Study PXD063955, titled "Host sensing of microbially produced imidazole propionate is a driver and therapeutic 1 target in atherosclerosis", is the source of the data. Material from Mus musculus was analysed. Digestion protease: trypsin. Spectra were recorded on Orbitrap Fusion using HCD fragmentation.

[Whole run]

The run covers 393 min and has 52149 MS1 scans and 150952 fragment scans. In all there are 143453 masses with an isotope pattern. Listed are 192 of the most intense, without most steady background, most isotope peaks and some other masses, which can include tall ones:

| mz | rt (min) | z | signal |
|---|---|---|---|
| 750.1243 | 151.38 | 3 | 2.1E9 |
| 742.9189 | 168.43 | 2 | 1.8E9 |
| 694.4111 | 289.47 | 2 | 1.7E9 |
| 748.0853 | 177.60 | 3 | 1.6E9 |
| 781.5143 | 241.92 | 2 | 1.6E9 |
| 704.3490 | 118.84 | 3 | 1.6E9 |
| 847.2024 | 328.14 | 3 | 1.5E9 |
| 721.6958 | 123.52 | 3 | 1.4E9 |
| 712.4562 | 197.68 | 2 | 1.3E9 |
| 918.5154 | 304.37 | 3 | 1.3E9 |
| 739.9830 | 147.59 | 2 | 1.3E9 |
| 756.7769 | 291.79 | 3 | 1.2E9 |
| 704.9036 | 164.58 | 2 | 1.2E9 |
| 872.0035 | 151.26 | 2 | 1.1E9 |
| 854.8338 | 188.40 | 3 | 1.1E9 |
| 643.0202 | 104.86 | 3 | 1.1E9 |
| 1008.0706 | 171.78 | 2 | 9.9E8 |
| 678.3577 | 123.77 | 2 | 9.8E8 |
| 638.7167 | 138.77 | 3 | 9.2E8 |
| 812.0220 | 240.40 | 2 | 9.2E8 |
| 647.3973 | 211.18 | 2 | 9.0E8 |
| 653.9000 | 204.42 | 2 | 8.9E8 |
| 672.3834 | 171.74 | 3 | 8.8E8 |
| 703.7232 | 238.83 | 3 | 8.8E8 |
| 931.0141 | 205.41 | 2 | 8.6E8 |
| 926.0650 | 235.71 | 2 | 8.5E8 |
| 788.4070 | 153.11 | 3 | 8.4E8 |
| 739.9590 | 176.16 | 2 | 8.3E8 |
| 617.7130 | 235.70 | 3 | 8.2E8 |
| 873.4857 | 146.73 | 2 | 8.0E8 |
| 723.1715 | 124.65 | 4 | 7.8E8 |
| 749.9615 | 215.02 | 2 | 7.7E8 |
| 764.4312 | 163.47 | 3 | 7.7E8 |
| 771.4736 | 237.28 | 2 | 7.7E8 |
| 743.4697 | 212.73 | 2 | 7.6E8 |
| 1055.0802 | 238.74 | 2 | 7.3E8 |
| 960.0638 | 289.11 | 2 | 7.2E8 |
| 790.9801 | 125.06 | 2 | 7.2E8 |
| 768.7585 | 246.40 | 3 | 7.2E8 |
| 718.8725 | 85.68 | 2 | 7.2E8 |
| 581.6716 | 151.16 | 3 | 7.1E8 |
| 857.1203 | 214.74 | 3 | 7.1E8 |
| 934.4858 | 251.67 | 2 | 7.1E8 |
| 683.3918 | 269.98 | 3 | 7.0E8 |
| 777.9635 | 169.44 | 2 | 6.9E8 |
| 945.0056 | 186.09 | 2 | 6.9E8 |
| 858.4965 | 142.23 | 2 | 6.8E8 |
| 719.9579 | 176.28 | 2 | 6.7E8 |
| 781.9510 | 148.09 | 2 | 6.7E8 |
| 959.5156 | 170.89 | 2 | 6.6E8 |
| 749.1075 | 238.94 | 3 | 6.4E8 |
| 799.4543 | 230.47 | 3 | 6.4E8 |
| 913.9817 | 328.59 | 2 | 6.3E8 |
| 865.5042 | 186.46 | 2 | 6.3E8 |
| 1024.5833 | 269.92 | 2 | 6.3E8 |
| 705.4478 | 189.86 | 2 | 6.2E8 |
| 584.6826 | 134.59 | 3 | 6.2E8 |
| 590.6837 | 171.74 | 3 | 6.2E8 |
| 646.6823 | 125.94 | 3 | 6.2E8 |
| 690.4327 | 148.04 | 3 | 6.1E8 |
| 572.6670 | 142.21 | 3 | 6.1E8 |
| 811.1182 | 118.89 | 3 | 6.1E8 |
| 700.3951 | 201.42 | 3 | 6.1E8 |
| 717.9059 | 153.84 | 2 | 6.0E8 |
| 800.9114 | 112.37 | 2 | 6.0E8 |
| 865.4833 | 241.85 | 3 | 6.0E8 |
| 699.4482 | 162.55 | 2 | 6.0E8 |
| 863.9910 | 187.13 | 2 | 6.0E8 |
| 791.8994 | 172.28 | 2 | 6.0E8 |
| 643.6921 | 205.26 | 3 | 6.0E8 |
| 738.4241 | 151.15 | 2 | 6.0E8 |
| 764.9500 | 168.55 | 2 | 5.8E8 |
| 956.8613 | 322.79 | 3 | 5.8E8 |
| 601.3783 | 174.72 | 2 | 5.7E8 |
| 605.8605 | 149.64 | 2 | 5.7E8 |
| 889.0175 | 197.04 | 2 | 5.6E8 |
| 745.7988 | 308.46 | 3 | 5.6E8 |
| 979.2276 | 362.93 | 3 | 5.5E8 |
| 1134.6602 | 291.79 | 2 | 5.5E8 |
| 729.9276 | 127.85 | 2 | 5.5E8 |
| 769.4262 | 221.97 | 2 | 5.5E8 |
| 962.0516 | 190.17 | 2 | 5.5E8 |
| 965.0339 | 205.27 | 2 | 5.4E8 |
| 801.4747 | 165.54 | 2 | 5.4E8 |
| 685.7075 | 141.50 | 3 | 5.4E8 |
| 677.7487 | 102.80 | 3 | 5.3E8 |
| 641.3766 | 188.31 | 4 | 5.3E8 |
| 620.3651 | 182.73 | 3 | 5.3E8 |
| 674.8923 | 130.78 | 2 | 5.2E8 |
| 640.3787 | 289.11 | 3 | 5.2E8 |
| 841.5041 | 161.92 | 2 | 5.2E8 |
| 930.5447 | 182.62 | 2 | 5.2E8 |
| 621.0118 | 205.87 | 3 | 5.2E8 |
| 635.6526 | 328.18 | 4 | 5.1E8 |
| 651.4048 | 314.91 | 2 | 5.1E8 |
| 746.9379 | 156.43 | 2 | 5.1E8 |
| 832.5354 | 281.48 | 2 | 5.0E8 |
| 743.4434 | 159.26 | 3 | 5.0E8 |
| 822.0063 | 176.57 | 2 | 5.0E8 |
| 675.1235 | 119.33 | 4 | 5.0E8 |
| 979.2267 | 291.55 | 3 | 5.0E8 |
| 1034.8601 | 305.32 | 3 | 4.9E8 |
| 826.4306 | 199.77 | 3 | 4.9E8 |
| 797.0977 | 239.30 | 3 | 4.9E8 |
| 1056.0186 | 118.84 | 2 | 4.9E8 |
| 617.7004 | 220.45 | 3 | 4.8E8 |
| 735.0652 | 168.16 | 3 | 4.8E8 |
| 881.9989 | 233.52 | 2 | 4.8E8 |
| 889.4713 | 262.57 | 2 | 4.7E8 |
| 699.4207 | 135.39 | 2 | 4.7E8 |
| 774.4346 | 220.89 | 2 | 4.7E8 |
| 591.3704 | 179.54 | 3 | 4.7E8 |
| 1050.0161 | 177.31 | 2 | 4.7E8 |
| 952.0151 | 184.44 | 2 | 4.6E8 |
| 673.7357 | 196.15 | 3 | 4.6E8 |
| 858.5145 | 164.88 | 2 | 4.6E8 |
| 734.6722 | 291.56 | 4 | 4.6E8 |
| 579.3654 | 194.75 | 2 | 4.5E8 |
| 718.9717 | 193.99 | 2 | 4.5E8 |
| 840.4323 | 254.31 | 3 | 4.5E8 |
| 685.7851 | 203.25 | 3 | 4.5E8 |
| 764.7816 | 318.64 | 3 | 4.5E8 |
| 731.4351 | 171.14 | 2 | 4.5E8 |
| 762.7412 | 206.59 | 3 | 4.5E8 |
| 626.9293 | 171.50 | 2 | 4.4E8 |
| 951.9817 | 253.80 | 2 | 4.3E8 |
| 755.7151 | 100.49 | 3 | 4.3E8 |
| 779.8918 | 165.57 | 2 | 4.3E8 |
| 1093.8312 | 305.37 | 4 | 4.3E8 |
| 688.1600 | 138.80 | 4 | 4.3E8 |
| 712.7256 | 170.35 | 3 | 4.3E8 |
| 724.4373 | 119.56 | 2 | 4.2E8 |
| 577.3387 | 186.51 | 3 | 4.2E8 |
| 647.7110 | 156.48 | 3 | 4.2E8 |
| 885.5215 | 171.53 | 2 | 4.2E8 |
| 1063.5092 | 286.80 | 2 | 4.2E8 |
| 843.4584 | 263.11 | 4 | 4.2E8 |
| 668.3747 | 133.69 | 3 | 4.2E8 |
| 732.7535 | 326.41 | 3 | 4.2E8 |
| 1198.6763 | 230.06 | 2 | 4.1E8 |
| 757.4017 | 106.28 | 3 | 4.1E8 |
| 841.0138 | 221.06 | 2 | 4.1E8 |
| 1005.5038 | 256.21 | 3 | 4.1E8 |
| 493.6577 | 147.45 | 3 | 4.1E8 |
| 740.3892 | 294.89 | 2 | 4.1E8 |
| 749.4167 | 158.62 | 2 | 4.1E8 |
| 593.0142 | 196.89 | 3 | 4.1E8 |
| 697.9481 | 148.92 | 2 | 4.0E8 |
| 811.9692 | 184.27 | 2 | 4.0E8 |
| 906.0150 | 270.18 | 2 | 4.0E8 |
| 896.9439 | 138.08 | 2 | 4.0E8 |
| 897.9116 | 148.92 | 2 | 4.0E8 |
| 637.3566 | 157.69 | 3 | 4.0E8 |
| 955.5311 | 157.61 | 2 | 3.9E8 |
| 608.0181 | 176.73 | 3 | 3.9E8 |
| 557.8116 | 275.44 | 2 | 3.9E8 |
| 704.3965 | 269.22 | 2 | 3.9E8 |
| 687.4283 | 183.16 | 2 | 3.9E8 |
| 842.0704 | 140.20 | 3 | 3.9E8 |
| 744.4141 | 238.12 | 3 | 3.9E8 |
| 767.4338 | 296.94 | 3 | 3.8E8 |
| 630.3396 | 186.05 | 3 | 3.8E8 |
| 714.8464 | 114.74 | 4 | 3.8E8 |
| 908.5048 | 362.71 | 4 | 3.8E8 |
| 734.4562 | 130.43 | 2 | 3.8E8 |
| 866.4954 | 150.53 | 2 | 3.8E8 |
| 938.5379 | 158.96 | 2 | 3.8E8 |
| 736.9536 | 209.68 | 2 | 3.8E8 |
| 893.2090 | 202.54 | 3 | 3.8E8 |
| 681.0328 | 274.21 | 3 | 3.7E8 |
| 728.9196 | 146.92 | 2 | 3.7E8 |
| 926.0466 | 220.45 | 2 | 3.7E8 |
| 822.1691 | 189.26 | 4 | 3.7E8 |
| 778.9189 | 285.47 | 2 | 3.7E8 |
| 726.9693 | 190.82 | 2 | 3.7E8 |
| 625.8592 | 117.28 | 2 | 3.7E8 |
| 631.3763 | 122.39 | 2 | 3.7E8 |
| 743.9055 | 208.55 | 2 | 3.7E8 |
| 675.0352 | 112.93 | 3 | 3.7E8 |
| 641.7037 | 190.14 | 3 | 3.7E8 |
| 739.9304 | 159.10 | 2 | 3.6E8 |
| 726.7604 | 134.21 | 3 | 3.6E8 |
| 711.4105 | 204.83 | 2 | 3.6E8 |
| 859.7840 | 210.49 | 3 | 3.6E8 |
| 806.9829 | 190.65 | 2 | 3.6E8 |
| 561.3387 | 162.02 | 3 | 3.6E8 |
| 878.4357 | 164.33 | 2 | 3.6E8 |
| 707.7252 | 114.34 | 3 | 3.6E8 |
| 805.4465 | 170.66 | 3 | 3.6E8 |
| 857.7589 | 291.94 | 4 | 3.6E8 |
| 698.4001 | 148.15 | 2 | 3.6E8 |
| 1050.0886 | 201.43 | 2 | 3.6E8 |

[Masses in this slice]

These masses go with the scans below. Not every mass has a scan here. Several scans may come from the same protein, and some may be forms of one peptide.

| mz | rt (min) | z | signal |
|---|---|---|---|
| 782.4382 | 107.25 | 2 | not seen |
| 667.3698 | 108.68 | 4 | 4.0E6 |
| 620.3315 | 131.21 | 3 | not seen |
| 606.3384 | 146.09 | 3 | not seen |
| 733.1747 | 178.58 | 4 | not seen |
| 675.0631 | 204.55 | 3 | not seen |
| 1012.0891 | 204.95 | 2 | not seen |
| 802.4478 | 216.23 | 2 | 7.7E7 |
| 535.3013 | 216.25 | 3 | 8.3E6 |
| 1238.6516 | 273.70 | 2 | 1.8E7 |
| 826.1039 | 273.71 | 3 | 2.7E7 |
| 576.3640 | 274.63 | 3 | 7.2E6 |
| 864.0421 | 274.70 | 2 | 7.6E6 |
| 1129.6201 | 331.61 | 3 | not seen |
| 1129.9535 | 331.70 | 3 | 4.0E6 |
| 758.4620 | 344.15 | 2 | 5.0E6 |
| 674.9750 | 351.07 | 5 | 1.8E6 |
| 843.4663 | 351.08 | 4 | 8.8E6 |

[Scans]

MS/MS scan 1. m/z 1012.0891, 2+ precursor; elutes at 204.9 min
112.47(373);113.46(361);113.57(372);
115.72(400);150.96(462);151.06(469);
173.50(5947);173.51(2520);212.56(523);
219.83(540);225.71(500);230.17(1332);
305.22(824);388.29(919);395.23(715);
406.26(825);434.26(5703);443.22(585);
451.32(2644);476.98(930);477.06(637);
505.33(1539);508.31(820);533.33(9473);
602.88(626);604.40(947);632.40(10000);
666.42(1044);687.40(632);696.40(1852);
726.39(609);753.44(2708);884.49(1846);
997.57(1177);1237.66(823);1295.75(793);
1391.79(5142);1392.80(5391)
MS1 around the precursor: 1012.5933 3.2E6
Assigned peaks:
m/z 305.22: intact tag
m/z 395.23: internal PPSI
m/z 406.26: a1+
m/z 434.26: b1+
m/z 451.32: y1+
m/z 505.33: a2+
m/z 508.31: internal PPSII
m/z 533.33: b2+
m/z 604.40: a3+
m/z 632.40: b3+
m/z 666.42: y3+
m/z 687.40: y10-H2O++
m/z 696.40: y10++
m/z 753.44: y4+
m/z 884.49: y5+
m/z 997.57: y6+
m/z 1391.79: y10+
m/z 1392.80: y10+ iso1
Top candidate: (+304.21)-EVVPPSIIMSSQK(+304.21)
ID confidence: 99%

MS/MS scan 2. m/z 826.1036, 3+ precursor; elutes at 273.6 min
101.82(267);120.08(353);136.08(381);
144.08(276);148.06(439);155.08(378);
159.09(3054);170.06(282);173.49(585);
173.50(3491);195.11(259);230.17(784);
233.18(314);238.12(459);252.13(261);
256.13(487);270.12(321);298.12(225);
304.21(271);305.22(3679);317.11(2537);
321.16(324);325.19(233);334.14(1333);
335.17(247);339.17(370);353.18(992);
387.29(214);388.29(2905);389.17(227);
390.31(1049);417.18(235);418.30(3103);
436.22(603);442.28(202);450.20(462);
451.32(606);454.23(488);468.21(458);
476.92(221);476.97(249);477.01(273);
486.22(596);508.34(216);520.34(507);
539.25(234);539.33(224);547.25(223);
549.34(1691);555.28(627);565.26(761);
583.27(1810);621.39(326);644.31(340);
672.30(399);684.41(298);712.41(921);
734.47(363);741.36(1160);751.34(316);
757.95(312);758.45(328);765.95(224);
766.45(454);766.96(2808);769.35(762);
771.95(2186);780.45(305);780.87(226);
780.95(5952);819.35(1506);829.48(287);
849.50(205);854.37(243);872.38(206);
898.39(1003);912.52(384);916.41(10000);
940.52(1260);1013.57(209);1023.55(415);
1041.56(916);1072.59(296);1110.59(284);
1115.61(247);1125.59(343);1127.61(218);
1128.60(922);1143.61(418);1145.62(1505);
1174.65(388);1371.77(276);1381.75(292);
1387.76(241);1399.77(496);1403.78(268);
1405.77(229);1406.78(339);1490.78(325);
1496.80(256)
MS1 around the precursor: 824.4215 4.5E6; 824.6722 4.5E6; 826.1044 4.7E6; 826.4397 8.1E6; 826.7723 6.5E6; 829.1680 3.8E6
Assigned peaks:
m/z 136.08: Y immonium
m/z 148.06: y1+
m/z 155.08: internal PG
m/z 159.09: W immonium
m/z 195.11: internal PP
m/z 238.12: internal PGT-H2O
m/z 252.13: internal PPG
m/z 256.13: internal PGT
m/z 305.22: intact tag
m/z 334.14: y2+
m/z 353.18: internal PPGT
m/z 389.17: internal GTTE
m/z 390.31: a1+
m/z 417.18: internal TEW
m/z 418.30: b1+
m/z 454.23: internal PPGTT
m/z 486.22: internal PGTTE
m/z 520.34: internal SK(+304.21)
m/z 549.34: b2+
m/z 583.27: internal PPGTTE
m/z 621.39: internal TSK(+304.21)
m/z 672.30: internal PGTTEW
m/z 684.41: a3+
m/z 712.41: b3+
m/z 734.47: internal LTSK(+304.21)
m/z 771.95: b8-H2O++
m/z 780.95: b8++
m/z 819.35: y7+
m/z 829.48: b9++
m/z 898.39: y8-H2O+
m/z 912.52: a5+
m/z 916.41: y8+
m/z 940.52: b5+
m/z 1013.57: a6+
m/z 1023.55: b6-H2O+
m/z 1041.56: b6+
m/z 1110.59: b7-H2O+
m/z 1128.60: b7+
Top candidate: (+304.21)-IMYDLTSK(+304.21)PPGTTEWE
ID confidence: 99%

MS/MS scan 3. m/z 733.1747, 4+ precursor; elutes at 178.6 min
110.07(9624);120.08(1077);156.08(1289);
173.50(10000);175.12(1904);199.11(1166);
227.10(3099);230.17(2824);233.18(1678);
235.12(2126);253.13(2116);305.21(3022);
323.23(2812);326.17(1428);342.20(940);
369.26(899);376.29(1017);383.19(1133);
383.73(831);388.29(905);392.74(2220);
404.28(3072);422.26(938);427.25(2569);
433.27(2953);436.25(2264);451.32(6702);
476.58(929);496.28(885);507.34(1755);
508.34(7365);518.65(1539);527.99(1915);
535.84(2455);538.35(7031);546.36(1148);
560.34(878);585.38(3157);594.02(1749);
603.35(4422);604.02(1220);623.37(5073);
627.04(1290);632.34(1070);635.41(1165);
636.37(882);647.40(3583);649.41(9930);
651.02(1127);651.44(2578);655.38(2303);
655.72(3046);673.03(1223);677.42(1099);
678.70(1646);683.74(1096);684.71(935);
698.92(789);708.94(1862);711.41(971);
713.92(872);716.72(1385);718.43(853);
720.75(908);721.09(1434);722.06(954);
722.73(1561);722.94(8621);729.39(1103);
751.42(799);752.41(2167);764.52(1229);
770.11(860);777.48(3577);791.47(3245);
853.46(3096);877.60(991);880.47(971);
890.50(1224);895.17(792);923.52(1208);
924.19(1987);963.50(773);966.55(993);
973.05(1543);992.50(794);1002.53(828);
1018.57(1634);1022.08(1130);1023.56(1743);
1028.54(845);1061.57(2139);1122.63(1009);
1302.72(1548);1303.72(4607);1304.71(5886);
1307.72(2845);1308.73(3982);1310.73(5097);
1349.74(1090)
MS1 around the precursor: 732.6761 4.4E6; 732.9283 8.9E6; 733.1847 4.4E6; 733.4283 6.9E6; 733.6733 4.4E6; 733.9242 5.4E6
Assigned peaks:
m/z 110.07: H immonium
m/z 120.08: F immonium
m/z 305.21: intact tag
m/z 326.17: internal PEV
m/z 369.26: b1++
m/z 383.19: internal PEVG
m/z 451.32: y1+
m/z 496.28: internal PEVGL
m/z 507.34: b3++
m/z 508.34: y2+
m/z 527.99: b8+++
m/z 535.84: b4++
m/z 560.34: b9+++
m/z 585.38: b5++
m/z 603.35: b10+++
m/z 623.37: y3+
m/z 636.37: b11+++
m/z 649.41: b6++
m/z 655.38: b12+++
m/z 655.72: b12+++ iso1
m/z 722.94: b7++
m/z 752.41: y4+
m/z 791.47: b8++
m/z 853.46: y5+
m/z 966.55: y6+
m/z 1023.56: y7+
m/z 1122.63: y8+
Top candidate: (+304.21)-K(+304.21)LYGVQFHPEVGLTEN(+0.98)GK(+304.21)
ID confidence: 99%

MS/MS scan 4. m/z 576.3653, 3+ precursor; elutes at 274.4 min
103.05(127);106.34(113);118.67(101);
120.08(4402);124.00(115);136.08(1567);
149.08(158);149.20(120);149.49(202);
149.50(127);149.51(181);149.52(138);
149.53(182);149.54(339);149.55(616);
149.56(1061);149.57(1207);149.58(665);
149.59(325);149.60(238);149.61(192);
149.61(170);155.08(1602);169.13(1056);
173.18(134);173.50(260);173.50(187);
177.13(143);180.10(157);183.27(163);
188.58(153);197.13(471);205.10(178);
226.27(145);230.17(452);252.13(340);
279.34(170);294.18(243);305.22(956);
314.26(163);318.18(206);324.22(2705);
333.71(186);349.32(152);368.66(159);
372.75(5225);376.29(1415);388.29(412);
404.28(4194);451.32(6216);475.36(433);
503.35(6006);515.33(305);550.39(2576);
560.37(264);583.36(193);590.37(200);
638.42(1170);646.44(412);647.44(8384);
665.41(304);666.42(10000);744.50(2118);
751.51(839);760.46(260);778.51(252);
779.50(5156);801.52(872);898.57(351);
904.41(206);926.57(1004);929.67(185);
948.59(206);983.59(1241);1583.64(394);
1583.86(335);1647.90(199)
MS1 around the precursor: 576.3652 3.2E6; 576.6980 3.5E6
Assigned peaks:
m/z 120.08: F immonium
m/z 136.08: Y immonium
m/z 155.08: internal GP
m/z 169.13: internal PV-CO
m/z 197.13: internal PV
m/z 205.10: internal FG
m/z 252.13: internal GPP
m/z 294.18: internal PPV
m/z 305.22: intact tag
m/z 318.18: internal IFG
m/z 324.22: y3++
m/z 372.75: y4++
m/z 376.29: a1+
m/z 404.28: b1+
m/z 451.32: y1+
m/z 475.36: a2+
m/z 503.35: b2+
m/z 550.39: y2+
m/z 638.42: a3+
m/z 647.44: y3+
m/z 666.42: b3+
m/z 744.50: y4+
m/z 751.51: a4+
m/z 779.50: b4+
m/z 801.52: y5+
m/z 898.57: a5+
m/z 926.57: b5+
m/z 948.59: y6+
m/z 983.59: b6+
Top candidate: (+304.21)-VVYIFGPPVK(+304.21)
ID confidence: 99%

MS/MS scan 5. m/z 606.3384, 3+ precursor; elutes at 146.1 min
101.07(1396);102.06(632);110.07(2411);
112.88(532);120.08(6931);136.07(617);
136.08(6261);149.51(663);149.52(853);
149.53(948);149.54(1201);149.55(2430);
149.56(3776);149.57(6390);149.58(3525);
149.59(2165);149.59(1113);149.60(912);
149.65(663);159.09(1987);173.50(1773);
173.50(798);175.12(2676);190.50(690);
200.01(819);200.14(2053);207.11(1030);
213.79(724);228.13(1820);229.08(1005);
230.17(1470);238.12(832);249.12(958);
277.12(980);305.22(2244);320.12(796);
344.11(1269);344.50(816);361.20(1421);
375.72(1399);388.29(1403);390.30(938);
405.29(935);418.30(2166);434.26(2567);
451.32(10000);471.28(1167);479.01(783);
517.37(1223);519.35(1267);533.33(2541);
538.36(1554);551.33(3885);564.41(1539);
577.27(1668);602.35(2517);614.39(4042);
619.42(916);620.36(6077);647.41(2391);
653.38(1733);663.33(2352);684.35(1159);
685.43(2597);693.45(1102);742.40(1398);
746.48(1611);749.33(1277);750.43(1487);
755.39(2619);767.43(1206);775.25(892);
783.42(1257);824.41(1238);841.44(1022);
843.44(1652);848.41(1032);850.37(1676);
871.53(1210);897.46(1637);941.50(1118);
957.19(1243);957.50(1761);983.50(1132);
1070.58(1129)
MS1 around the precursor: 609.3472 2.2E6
Assigned peaks: nothing assigned
Top candidate: unknown

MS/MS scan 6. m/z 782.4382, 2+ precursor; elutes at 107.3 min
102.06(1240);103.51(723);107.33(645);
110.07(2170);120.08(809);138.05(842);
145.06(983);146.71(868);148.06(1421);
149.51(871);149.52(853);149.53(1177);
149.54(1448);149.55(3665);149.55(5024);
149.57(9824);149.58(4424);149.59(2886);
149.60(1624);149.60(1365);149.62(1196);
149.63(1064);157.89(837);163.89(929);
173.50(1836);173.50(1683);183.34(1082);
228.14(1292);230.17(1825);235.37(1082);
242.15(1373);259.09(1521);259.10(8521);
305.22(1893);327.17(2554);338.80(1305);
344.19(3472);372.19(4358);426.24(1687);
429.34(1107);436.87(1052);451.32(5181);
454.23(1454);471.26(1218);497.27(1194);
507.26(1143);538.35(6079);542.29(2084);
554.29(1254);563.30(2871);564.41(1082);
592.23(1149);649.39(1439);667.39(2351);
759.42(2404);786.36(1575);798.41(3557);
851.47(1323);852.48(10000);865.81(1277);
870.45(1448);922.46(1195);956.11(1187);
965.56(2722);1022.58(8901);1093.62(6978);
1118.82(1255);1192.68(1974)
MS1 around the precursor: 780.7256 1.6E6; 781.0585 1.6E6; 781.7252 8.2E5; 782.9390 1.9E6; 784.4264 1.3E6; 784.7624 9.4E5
Assigned peaks:
m/z 102.06: E immonium
m/z 145.06: b2+
m/z 228.14: internal NI
m/z 242.15: internal AGI
m/z 259.10: b3+
m/z 305.22: intact tag
m/z 344.19: a4+
m/z 372.19: b4+
m/z 451.32: y1+
m/z 454.23: b5-NH3+
m/z 471.26: b5+
m/z 538.35: y2+
m/z 542.29: b6+
m/z 649.39: y3-H2O+
m/z 667.39: y3+
m/z 852.48: y5+
m/z 965.56: y6+
m/z 1022.58: y7+
m/z 1093.62: y8+
m/z 1192.68: y9+
Top candidate: SGNIVAGIANESK(+304.21)
ID confidence: 99%

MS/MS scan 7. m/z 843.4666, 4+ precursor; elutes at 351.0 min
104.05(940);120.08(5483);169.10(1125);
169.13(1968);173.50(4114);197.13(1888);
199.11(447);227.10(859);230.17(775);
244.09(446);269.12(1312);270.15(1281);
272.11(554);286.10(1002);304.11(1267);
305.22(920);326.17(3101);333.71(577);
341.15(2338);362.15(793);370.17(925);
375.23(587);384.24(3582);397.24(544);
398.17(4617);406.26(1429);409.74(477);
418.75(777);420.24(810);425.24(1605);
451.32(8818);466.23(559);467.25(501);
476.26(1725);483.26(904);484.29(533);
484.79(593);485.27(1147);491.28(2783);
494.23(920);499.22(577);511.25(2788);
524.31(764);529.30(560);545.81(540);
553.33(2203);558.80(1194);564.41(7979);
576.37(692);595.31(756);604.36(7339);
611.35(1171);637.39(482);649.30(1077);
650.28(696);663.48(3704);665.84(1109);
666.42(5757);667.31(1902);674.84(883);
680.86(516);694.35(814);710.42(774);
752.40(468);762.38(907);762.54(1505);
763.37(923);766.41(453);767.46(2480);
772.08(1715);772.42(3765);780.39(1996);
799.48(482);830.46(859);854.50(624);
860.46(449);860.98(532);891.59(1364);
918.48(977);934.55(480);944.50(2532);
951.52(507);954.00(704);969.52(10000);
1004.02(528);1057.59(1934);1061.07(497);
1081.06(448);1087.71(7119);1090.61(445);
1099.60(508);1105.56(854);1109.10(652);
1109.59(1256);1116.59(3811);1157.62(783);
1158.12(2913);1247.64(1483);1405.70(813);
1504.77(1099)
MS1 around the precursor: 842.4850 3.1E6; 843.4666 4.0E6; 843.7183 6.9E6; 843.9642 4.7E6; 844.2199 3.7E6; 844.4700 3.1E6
Assigned peaks:
m/z 104.05: M immonium
m/z 120.08: F immonium
m/z 169.10: internal PA
m/z 169.13: internal VP-CO
m/z 197.13: internal VP
m/z 199.11: internal TP
m/z 244.09: internal NE
m/z 269.12: internal PGN
m/z 270.15: internal PAT
m/z 286.10: internal TSD-H2O
m/z 304.11: internal TSD
m/z 305.22: intact tag
m/z 326.17: internal PVE
m/z 370.17: internal TPGN
m/z 398.17: internal PGNE
m/z 406.26: b1+
m/z 425.24: internal PVEV
m/z 451.32: y1+
m/z 511.25: internal PGNEI
m/z 524.31: internal PVEVV
m/z 553.33: b2+
m/z 564.41: y2+
m/z 637.39: internal PVEVVL
m/z 663.48: y3+
m/z 666.42: b3+
m/z 762.54: y4+
m/z 767.46: b4+
m/z 799.48: y12++
m/z 854.50: b5+
m/z 891.59: y5+
m/z 951.52: b6-H2O+
m/z 969.52: b6+
m/z 1087.71: y7+
m/z 1116.59: b7+
m/z 1247.64: b8+
m/z 1405.70: b10+
m/z 1504.77: b11+
Top candidate: (+304.21)-TFITSDFMTGVPATPGNEIPVEVVLK(+304.21)
ID confidence: 99%

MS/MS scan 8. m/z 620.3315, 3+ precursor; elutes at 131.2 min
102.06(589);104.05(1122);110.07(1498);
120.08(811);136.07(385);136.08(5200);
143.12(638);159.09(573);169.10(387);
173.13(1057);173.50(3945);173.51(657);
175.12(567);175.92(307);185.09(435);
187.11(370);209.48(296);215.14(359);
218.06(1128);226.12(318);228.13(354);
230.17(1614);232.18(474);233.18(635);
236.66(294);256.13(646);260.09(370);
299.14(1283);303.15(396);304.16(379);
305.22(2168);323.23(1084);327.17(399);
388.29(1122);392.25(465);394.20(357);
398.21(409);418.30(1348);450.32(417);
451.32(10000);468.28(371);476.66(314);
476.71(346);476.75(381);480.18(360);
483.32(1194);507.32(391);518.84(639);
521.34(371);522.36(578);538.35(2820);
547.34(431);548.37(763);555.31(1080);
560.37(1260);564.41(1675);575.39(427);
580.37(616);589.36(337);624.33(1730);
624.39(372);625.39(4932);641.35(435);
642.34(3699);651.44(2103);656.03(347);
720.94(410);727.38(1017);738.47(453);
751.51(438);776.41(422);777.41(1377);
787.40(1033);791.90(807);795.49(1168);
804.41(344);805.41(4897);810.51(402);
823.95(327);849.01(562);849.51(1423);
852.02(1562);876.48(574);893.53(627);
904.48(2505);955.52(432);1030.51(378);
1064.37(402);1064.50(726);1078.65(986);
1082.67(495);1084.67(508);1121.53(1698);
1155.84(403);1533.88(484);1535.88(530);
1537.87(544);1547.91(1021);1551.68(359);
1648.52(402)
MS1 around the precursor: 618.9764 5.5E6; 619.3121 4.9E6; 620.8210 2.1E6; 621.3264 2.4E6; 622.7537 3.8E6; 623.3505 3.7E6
Assigned peaks:
m/z 136.08: Y immonium
m/z 218.06: internal C(+57.02)G
m/z 305.22: intact tag
m/z 392.25: b1+
m/z 451.32: y1+
m/z 538.35: y2+
m/z 555.31: b2+
m/z 624.33: b3-H2O+
m/z 625.39: y3+
m/z 642.34: b3+
m/z 738.47: y4+
m/z 777.41: a4+
m/z 787.40: b4-H2O+
m/z 795.49: y5+
m/z 805.41: b4+
m/z 876.48: a5+
m/z 904.48: b5+
m/z 955.52: y6+
m/z 1064.50: b6+
m/z 1121.53: b7+
Top candidate: (+304.21)-SYSYVC(+57.02)GISSK(+304.21)
ID confidence: 99%

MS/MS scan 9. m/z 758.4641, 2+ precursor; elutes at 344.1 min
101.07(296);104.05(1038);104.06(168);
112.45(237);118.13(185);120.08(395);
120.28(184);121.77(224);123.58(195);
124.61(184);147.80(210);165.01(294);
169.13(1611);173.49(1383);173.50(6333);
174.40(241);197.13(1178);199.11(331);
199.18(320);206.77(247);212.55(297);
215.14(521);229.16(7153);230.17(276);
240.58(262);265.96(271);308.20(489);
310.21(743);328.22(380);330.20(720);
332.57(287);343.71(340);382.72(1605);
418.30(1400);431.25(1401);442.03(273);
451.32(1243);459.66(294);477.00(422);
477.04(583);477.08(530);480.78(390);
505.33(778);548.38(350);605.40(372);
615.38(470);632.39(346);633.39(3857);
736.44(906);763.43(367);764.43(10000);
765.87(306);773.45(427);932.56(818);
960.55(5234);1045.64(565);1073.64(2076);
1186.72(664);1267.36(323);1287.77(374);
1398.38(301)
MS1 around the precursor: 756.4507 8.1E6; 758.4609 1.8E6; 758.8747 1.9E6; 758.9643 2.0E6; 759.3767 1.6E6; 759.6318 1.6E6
Assigned peaks:
m/z 101.07: Q immonium
m/z 104.05: M immonium
m/z 169.13: internal PV-CO
m/z 197.13: internal PV
m/z 199.11: internal TP
m/z 215.14: internal LT
m/z 229.16: y2+
m/z 310.21: internal PVI
m/z 328.22: internal ILT
m/z 330.20: y3+
m/z 418.30: b1+
m/z 505.33: b2+
m/z 605.40: a3+
m/z 615.38: b3-H2O+
m/z 633.39: b3+
m/z 736.44: a4+
m/z 764.43: b4+
m/z 932.56: a6+
m/z 960.55: b6+
m/z 1045.64: a7+
m/z 1073.64: b7+
m/z 1186.72: b8+
m/z 1287.77: b9+
Top candidate: (+304.21)-ISQMPVILTPL
ID confidence: 99%

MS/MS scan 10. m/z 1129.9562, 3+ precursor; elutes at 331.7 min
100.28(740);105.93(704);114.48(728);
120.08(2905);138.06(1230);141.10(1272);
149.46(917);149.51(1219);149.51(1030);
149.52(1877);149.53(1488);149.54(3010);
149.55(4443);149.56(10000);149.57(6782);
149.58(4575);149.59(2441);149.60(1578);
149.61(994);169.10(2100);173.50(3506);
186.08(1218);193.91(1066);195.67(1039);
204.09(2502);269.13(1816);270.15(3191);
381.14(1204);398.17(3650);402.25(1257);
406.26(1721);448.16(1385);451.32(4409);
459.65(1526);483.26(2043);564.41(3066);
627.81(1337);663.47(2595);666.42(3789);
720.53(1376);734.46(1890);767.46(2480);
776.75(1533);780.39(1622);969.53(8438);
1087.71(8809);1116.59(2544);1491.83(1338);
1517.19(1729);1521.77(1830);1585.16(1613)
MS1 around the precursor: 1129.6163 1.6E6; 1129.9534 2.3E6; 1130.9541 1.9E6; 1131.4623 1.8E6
Assigned peaks:
m/z 120.08: F immonium
m/z 269.13: internal PGN
m/z 270.15: internal PAT
m/z 398.17: internal PGNE
m/z 406.26: b1+
m/z 451.32: y1+
m/z 564.41: y2+
m/z 663.47: y3+
m/z 666.42: b3+
m/z 767.46: b4+
m/z 969.53: b6+
m/z 1087.71: y7+
m/z 1116.59: b7+
Top candidate: (+304.21)-TFITSDFM(+15.99)TGVPATPGNEIPVEVVLK(+304.21) with an M+1 precursor
ID confidence: 50%
Other possibilities: (+304.21)-TFITSDFMTGVPATP(+15.99)GNEIPVEVVLK(+304.21) with an M+1 precursor (35%)

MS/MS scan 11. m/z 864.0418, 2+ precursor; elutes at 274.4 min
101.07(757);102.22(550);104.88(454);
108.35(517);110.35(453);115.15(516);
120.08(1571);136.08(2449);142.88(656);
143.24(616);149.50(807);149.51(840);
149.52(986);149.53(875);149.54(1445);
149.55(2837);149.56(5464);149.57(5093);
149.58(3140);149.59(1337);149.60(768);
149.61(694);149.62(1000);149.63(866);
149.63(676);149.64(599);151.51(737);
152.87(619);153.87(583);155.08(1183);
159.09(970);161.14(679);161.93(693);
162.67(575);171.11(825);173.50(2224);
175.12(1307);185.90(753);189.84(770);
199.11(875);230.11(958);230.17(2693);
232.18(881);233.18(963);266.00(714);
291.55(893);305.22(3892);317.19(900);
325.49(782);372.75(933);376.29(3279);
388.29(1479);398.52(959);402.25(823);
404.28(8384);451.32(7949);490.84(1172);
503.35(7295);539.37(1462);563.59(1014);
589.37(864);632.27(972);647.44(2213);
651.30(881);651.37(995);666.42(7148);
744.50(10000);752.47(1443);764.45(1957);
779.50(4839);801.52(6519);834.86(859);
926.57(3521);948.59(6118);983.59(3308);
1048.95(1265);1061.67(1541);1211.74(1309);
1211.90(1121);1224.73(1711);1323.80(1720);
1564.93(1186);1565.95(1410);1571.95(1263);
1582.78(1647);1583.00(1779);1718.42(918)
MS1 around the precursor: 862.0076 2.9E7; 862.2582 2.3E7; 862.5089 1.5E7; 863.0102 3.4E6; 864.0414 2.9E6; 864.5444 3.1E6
The same neutral mass as scan 4, in a different charge state and at about the same time. Recurring here: scan 4's b4+, b5+, b6+, y1+, y3+, y4+, y5+ and y6+.
Assigned peaks:
m/z 120.08: F immonium
m/z 136.08: Y immonium
m/z 155.08: internal GP
m/z 305.22: intact tag
m/z 376.29: a1+
m/z 404.28: b1+
m/z 451.32: y1+
m/z 503.35: b2+
m/z 647.44: y3+
m/z 666.42: b3+
m/z 744.50: y4+
m/z 779.50: b4+
m/z 801.52: y5+
m/z 926.57: b5+
m/z 948.59: y6+
m/z 983.59: b6+
m/z 1061.67: y7+
m/z 1224.73: y8+
m/z 1323.80: y9+
Top candidate: (+304.21)-VVYIFGPPVK(+304.21)
ID confidence: 99%

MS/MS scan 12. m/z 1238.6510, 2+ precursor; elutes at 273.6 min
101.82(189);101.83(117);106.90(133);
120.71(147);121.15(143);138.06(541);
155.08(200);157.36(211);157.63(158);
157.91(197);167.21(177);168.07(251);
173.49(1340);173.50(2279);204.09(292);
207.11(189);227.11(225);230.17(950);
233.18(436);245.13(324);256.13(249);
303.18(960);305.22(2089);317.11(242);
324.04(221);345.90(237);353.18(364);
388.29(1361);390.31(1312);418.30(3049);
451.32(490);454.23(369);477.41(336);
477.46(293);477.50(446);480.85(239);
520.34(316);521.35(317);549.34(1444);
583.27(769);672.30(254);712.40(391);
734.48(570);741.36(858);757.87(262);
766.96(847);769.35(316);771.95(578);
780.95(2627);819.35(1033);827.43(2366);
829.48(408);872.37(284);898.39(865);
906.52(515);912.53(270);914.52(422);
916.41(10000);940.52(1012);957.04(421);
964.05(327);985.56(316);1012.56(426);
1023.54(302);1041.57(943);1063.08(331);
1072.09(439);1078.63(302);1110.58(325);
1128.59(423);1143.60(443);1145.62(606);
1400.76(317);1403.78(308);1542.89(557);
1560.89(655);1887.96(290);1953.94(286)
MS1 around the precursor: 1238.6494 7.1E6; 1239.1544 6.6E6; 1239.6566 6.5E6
The same neutral mass as scan 2, in a different charge state and at about the same time. Recurring here: that scan's b3+, b5+, b6+, b7+, b8++, b9++, y7+ and y8+.
Assigned peaks:
m/z 155.08: internal PG
m/z 256.13: internal PGT
m/z 305.22: intact tag
m/z 353.18: internal PPGT
m/z 390.31: a1+
m/z 418.30: b1+
m/z 454.23: internal PPGTT
m/z 520.34: internal SK(+304.21)
m/z 521.35: a2+
m/z 549.34: b2+
m/z 583.27: internal PPGTTE
m/z 672.30: internal PGTTEW
m/z 712.40: b3+
m/z 734.48: internal LTSK(+304.21)
m/z 771.95: b8-H2O++
m/z 780.95: b8++
m/z 819.35: y7+
m/z 827.43: b4+
m/z 829.48: b9++
m/z 898.39: y8-H2O+
m/z 906.52: b11++
m/z 916.41: y8+
m/z 940.52: b5+
m/z 957.04: b12++
m/z 1023.54: b6-H2O+
m/z 1041.57: b6+
m/z 1063.08: b14-H2O++
m/z 1072.09: b14++
m/z 1110.58: b7-H2O+
m/z 1128.59: b7+
m/z 1542.89: b8-H2O+
m/z 1560.89: b8+
Top candidate: (+304.21)-IMYDLTSK(+304.21)PPGTTEWE
ID confidence: 99%

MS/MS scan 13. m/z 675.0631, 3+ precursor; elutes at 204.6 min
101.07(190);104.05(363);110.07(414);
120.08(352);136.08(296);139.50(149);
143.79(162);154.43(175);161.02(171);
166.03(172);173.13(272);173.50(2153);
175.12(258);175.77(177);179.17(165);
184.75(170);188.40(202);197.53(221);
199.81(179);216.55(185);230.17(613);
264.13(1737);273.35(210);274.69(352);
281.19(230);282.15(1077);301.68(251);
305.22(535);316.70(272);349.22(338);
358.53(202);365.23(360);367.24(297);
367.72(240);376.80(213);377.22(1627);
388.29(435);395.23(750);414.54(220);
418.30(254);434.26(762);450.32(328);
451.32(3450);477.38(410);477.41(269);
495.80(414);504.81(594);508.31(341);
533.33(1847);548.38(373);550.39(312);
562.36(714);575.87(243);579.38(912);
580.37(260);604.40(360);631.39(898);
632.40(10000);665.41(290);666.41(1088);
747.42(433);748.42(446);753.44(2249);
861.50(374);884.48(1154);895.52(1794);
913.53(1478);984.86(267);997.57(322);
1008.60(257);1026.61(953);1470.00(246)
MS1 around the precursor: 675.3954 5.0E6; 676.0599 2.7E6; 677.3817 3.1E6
Same neutral mass as scan 1, at another charge and at about the same time. Shared peaks include scan 1's b1+, b2+, b3+, y1+, y3+, y4+, y5+ and y6+.
Assigned peaks:
m/z 101.07: Q immonium
m/z 104.05: M immonium
m/z 264.13: internal PPS-H2O
m/z 282.15: internal PPS
m/z 305.22: intact tag
m/z 395.23: internal PPSI
m/z 434.26: b1+
m/z 451.32: y1+
m/z 508.31: internal PPSII
m/z 533.33: b2+
m/z 562.36: y2-NH3+
m/z 579.38: y2+
m/z 604.40: a3+
m/z 632.40: b3+
m/z 666.41: y3+
m/z 753.44: y4+
m/z 884.48: y5+
m/z 895.52: b6-H2O+
m/z 913.53: b6+
m/z 997.57: y6+
m/z 1008.60: b7-H2O+
m/z 1026.61: b7+
Top candidate: (+304.21)-EVVPPSIIMSSQK(+304.21)
ID confidence: 99%

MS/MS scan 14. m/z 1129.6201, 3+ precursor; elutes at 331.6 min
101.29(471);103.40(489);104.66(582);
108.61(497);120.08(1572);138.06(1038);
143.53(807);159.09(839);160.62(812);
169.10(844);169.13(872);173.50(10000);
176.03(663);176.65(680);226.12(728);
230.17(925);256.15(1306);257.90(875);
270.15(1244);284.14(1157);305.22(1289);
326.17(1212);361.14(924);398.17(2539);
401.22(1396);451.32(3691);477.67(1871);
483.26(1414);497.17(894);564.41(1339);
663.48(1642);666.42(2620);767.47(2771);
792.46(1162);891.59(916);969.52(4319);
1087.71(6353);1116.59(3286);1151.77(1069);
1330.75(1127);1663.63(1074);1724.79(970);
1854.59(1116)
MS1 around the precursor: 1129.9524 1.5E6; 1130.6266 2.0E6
Relative to scan 7, the neutral mass is about 16.00 Da heavier. The peaks in common include that scan's b4+, b6+, b7+, y1+, y2+, y3+, y5+ and y7+.
Assigned peaks:
m/z 120.08: F immonium
m/z 270.15: internal PAT
m/z 305.22: intact tag
m/z 326.17: internal PVE
m/z 398.17: internal PGNE
m/z 451.32: y1+
m/z 497.17: internal SDFM(+15.99)
m/z 564.41: y2+
m/z 663.48: y3+
m/z 666.42: b3+
m/z 767.47: b4+
m/z 891.59: y5+
m/z 969.52: b6+
m/z 1087.71: y7+
m/z 1116.59: b7+
Top candidate: (+304.21)-TFITSDFM(+15.99)TGVPATPGNEIPVEVVLK(+304.21)
ID confidence: 90%

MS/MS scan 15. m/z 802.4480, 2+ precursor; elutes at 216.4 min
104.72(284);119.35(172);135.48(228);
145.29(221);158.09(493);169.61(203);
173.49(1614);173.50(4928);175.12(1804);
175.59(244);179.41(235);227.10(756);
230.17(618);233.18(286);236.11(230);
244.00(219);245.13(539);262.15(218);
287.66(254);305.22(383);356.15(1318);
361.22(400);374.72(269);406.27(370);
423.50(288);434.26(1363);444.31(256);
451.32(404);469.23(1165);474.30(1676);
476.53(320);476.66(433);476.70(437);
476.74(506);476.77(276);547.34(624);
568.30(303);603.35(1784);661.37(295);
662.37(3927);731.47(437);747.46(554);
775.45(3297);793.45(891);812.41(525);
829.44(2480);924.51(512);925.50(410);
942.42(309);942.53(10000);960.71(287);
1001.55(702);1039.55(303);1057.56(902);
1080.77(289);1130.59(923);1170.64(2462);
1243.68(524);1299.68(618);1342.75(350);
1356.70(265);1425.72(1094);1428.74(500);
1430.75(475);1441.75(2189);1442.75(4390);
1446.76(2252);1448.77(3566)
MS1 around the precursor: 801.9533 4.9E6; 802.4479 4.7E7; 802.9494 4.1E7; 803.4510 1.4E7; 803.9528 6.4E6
Assigned peaks:
m/z 158.09: y1-NH3+
m/z 175.12: y1+
m/z 227.10: internal PE
m/z 245.13: y2-NH3+
m/z 262.15: y2+
m/z 305.22: intact tag
m/z 356.15: internal PEE
m/z 361.22: y3+
m/z 406.27: a1+
m/z 434.26: b1+
m/z 469.23: internal LPEE
m/z 474.30: y4+
m/z 547.34: b2+
m/z 568.30: internal PEELV
m/z 603.35: y5+
m/z 662.37: b3+
m/z 747.46: a4+
m/z 775.45: b4+
m/z 793.45: parent-H2O++
m/z 812.41: y7-NH3+
m/z 829.44: y7+
m/z 924.51: y8-H2O+
m/z 925.50: y8-NH3+
m/z 942.53: y8+
m/z 1001.55: b6+
m/z 1039.55: y9-H2O+
m/z 1057.56: y9+
m/z 1130.59: b7+
m/z 1170.64: y10+
m/z 1243.68: b8+
m/z 1342.75: b9+
Top candidate: (+304.21)-ELDLPEELVSR
ID confidence: 99%

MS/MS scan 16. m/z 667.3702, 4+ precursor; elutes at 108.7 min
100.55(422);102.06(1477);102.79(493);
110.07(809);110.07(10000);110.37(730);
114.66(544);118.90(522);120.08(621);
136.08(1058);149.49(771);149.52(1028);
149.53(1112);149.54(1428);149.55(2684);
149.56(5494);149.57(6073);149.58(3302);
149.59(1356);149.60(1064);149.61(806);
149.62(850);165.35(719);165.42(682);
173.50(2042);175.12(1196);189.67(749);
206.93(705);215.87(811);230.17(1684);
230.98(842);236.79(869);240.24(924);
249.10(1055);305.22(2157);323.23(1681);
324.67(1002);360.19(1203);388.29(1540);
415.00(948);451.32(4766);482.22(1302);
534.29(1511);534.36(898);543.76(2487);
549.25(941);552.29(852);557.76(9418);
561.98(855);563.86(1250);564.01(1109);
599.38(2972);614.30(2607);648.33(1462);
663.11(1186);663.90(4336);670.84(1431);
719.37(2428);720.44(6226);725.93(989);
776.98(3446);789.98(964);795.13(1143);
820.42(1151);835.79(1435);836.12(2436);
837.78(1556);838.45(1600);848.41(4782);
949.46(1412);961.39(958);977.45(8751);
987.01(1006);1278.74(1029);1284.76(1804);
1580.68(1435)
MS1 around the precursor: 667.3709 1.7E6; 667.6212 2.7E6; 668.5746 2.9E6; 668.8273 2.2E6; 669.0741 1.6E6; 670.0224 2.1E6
Assigned peaks:
m/z 102.06: E immonium
m/z 110.07: H immonium
m/z 305.22: intact tag
m/z 451.32: y1+
m/z 534.29: b2+
m/z 549.25: b7-NH3++
m/z 557.76: b7++
m/z 563.86: y4++
m/z 564.01: y9+++
m/z 599.38: y5++
m/z 614.30: b8++
m/z 648.33: b3+
m/z 663.11: parent-NH3++++
m/z 663.90: y6++
m/z 670.84: b9++
m/z 719.37: b4+
m/z 720.44: y7++
m/z 776.98: y8++
m/z 820.42: a5+
m/z 848.41: b5+
m/z 949.46: a6+
m/z 977.45: b6+
Top candidate: (+304.21)-NDNAEEHLLEAENK(+304.21)K(+304.21)
ID confidence: 99%

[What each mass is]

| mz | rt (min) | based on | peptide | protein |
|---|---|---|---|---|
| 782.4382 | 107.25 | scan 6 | SGNIVAGIANESK(+304.21) | Gmps |
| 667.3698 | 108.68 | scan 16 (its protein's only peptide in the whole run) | (+304.21)-NDNAEEHLLEAENK(+304.21)K(+304.21) | Bcap29 (rests on one peptide) |
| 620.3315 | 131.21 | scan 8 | (+304.21)-SYSYVC(+57.02)GISSK(+304.21) | Gmps |
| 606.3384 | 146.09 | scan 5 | no label | - |
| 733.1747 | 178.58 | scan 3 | (+304.21)-K(+304.21)LYGVQFHPEVGLTEN(+0.98)GK(+304.21) | Gmps |
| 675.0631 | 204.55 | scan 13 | (+304.21)-EVVPPSIIMSSQK(+304.21) | Ndufa7 |
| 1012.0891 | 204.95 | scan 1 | (+304.21)-EVVPPSIIMSSQK(+304.21) | Ndufa7 |
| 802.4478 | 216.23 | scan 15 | (+304.21)-ELDLPEELVSR | Gmps |
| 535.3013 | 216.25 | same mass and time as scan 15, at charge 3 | (+304.21)-ELDLPEELVSR | Gmps |
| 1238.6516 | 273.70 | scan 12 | (+304.21)-IMYDLTSK(+304.21)PPGTTEWE | Gmps |
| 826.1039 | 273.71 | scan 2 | (+304.21)-IMYDLTSK(+304.21)PPGTTEWE | Gmps |
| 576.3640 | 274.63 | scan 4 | (+304.21)-VVYIFGPPVK(+304.21) | Gmps |
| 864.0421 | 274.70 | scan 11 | (+304.21)-VVYIFGPPVK(+304.21) | Gmps |
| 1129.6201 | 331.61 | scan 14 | (+304.21)-TFITSDFM(+15.99)TGVPATPGNEIPVEVVLK(+304.21) | Gmps |
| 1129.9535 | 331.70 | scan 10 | (+304.21)-TFITSDFM(+15.99)TGVPATPGNEIPVEVVLK(+304.21) with an M+1 precursor (site uncertain) | Gmps |
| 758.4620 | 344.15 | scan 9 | (+304.21)-ISQMPVILTPL | Gmps |
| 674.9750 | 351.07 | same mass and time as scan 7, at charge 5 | (+304.21)-TFITSDFMTGVPATPGNEIPVEVVLK(+304.21) | Gmps |
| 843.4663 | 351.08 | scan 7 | (+304.21)-TFITSDFMTGVPATPGNEIPVEVVLK(+304.21) | Gmps |

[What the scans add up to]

- Scans 2, 3, 4, 6, 7, 8, 9, 10, 11, 12, 14 and 15: 8 peptides of GMP synthase [glutamine-hydrolyzing] (Gmps, Q3THK7). These scans cover residues 170-200, 425-435, 525-535, 560-569, 608-618, 639-664 and 678-693 of its 693 residues.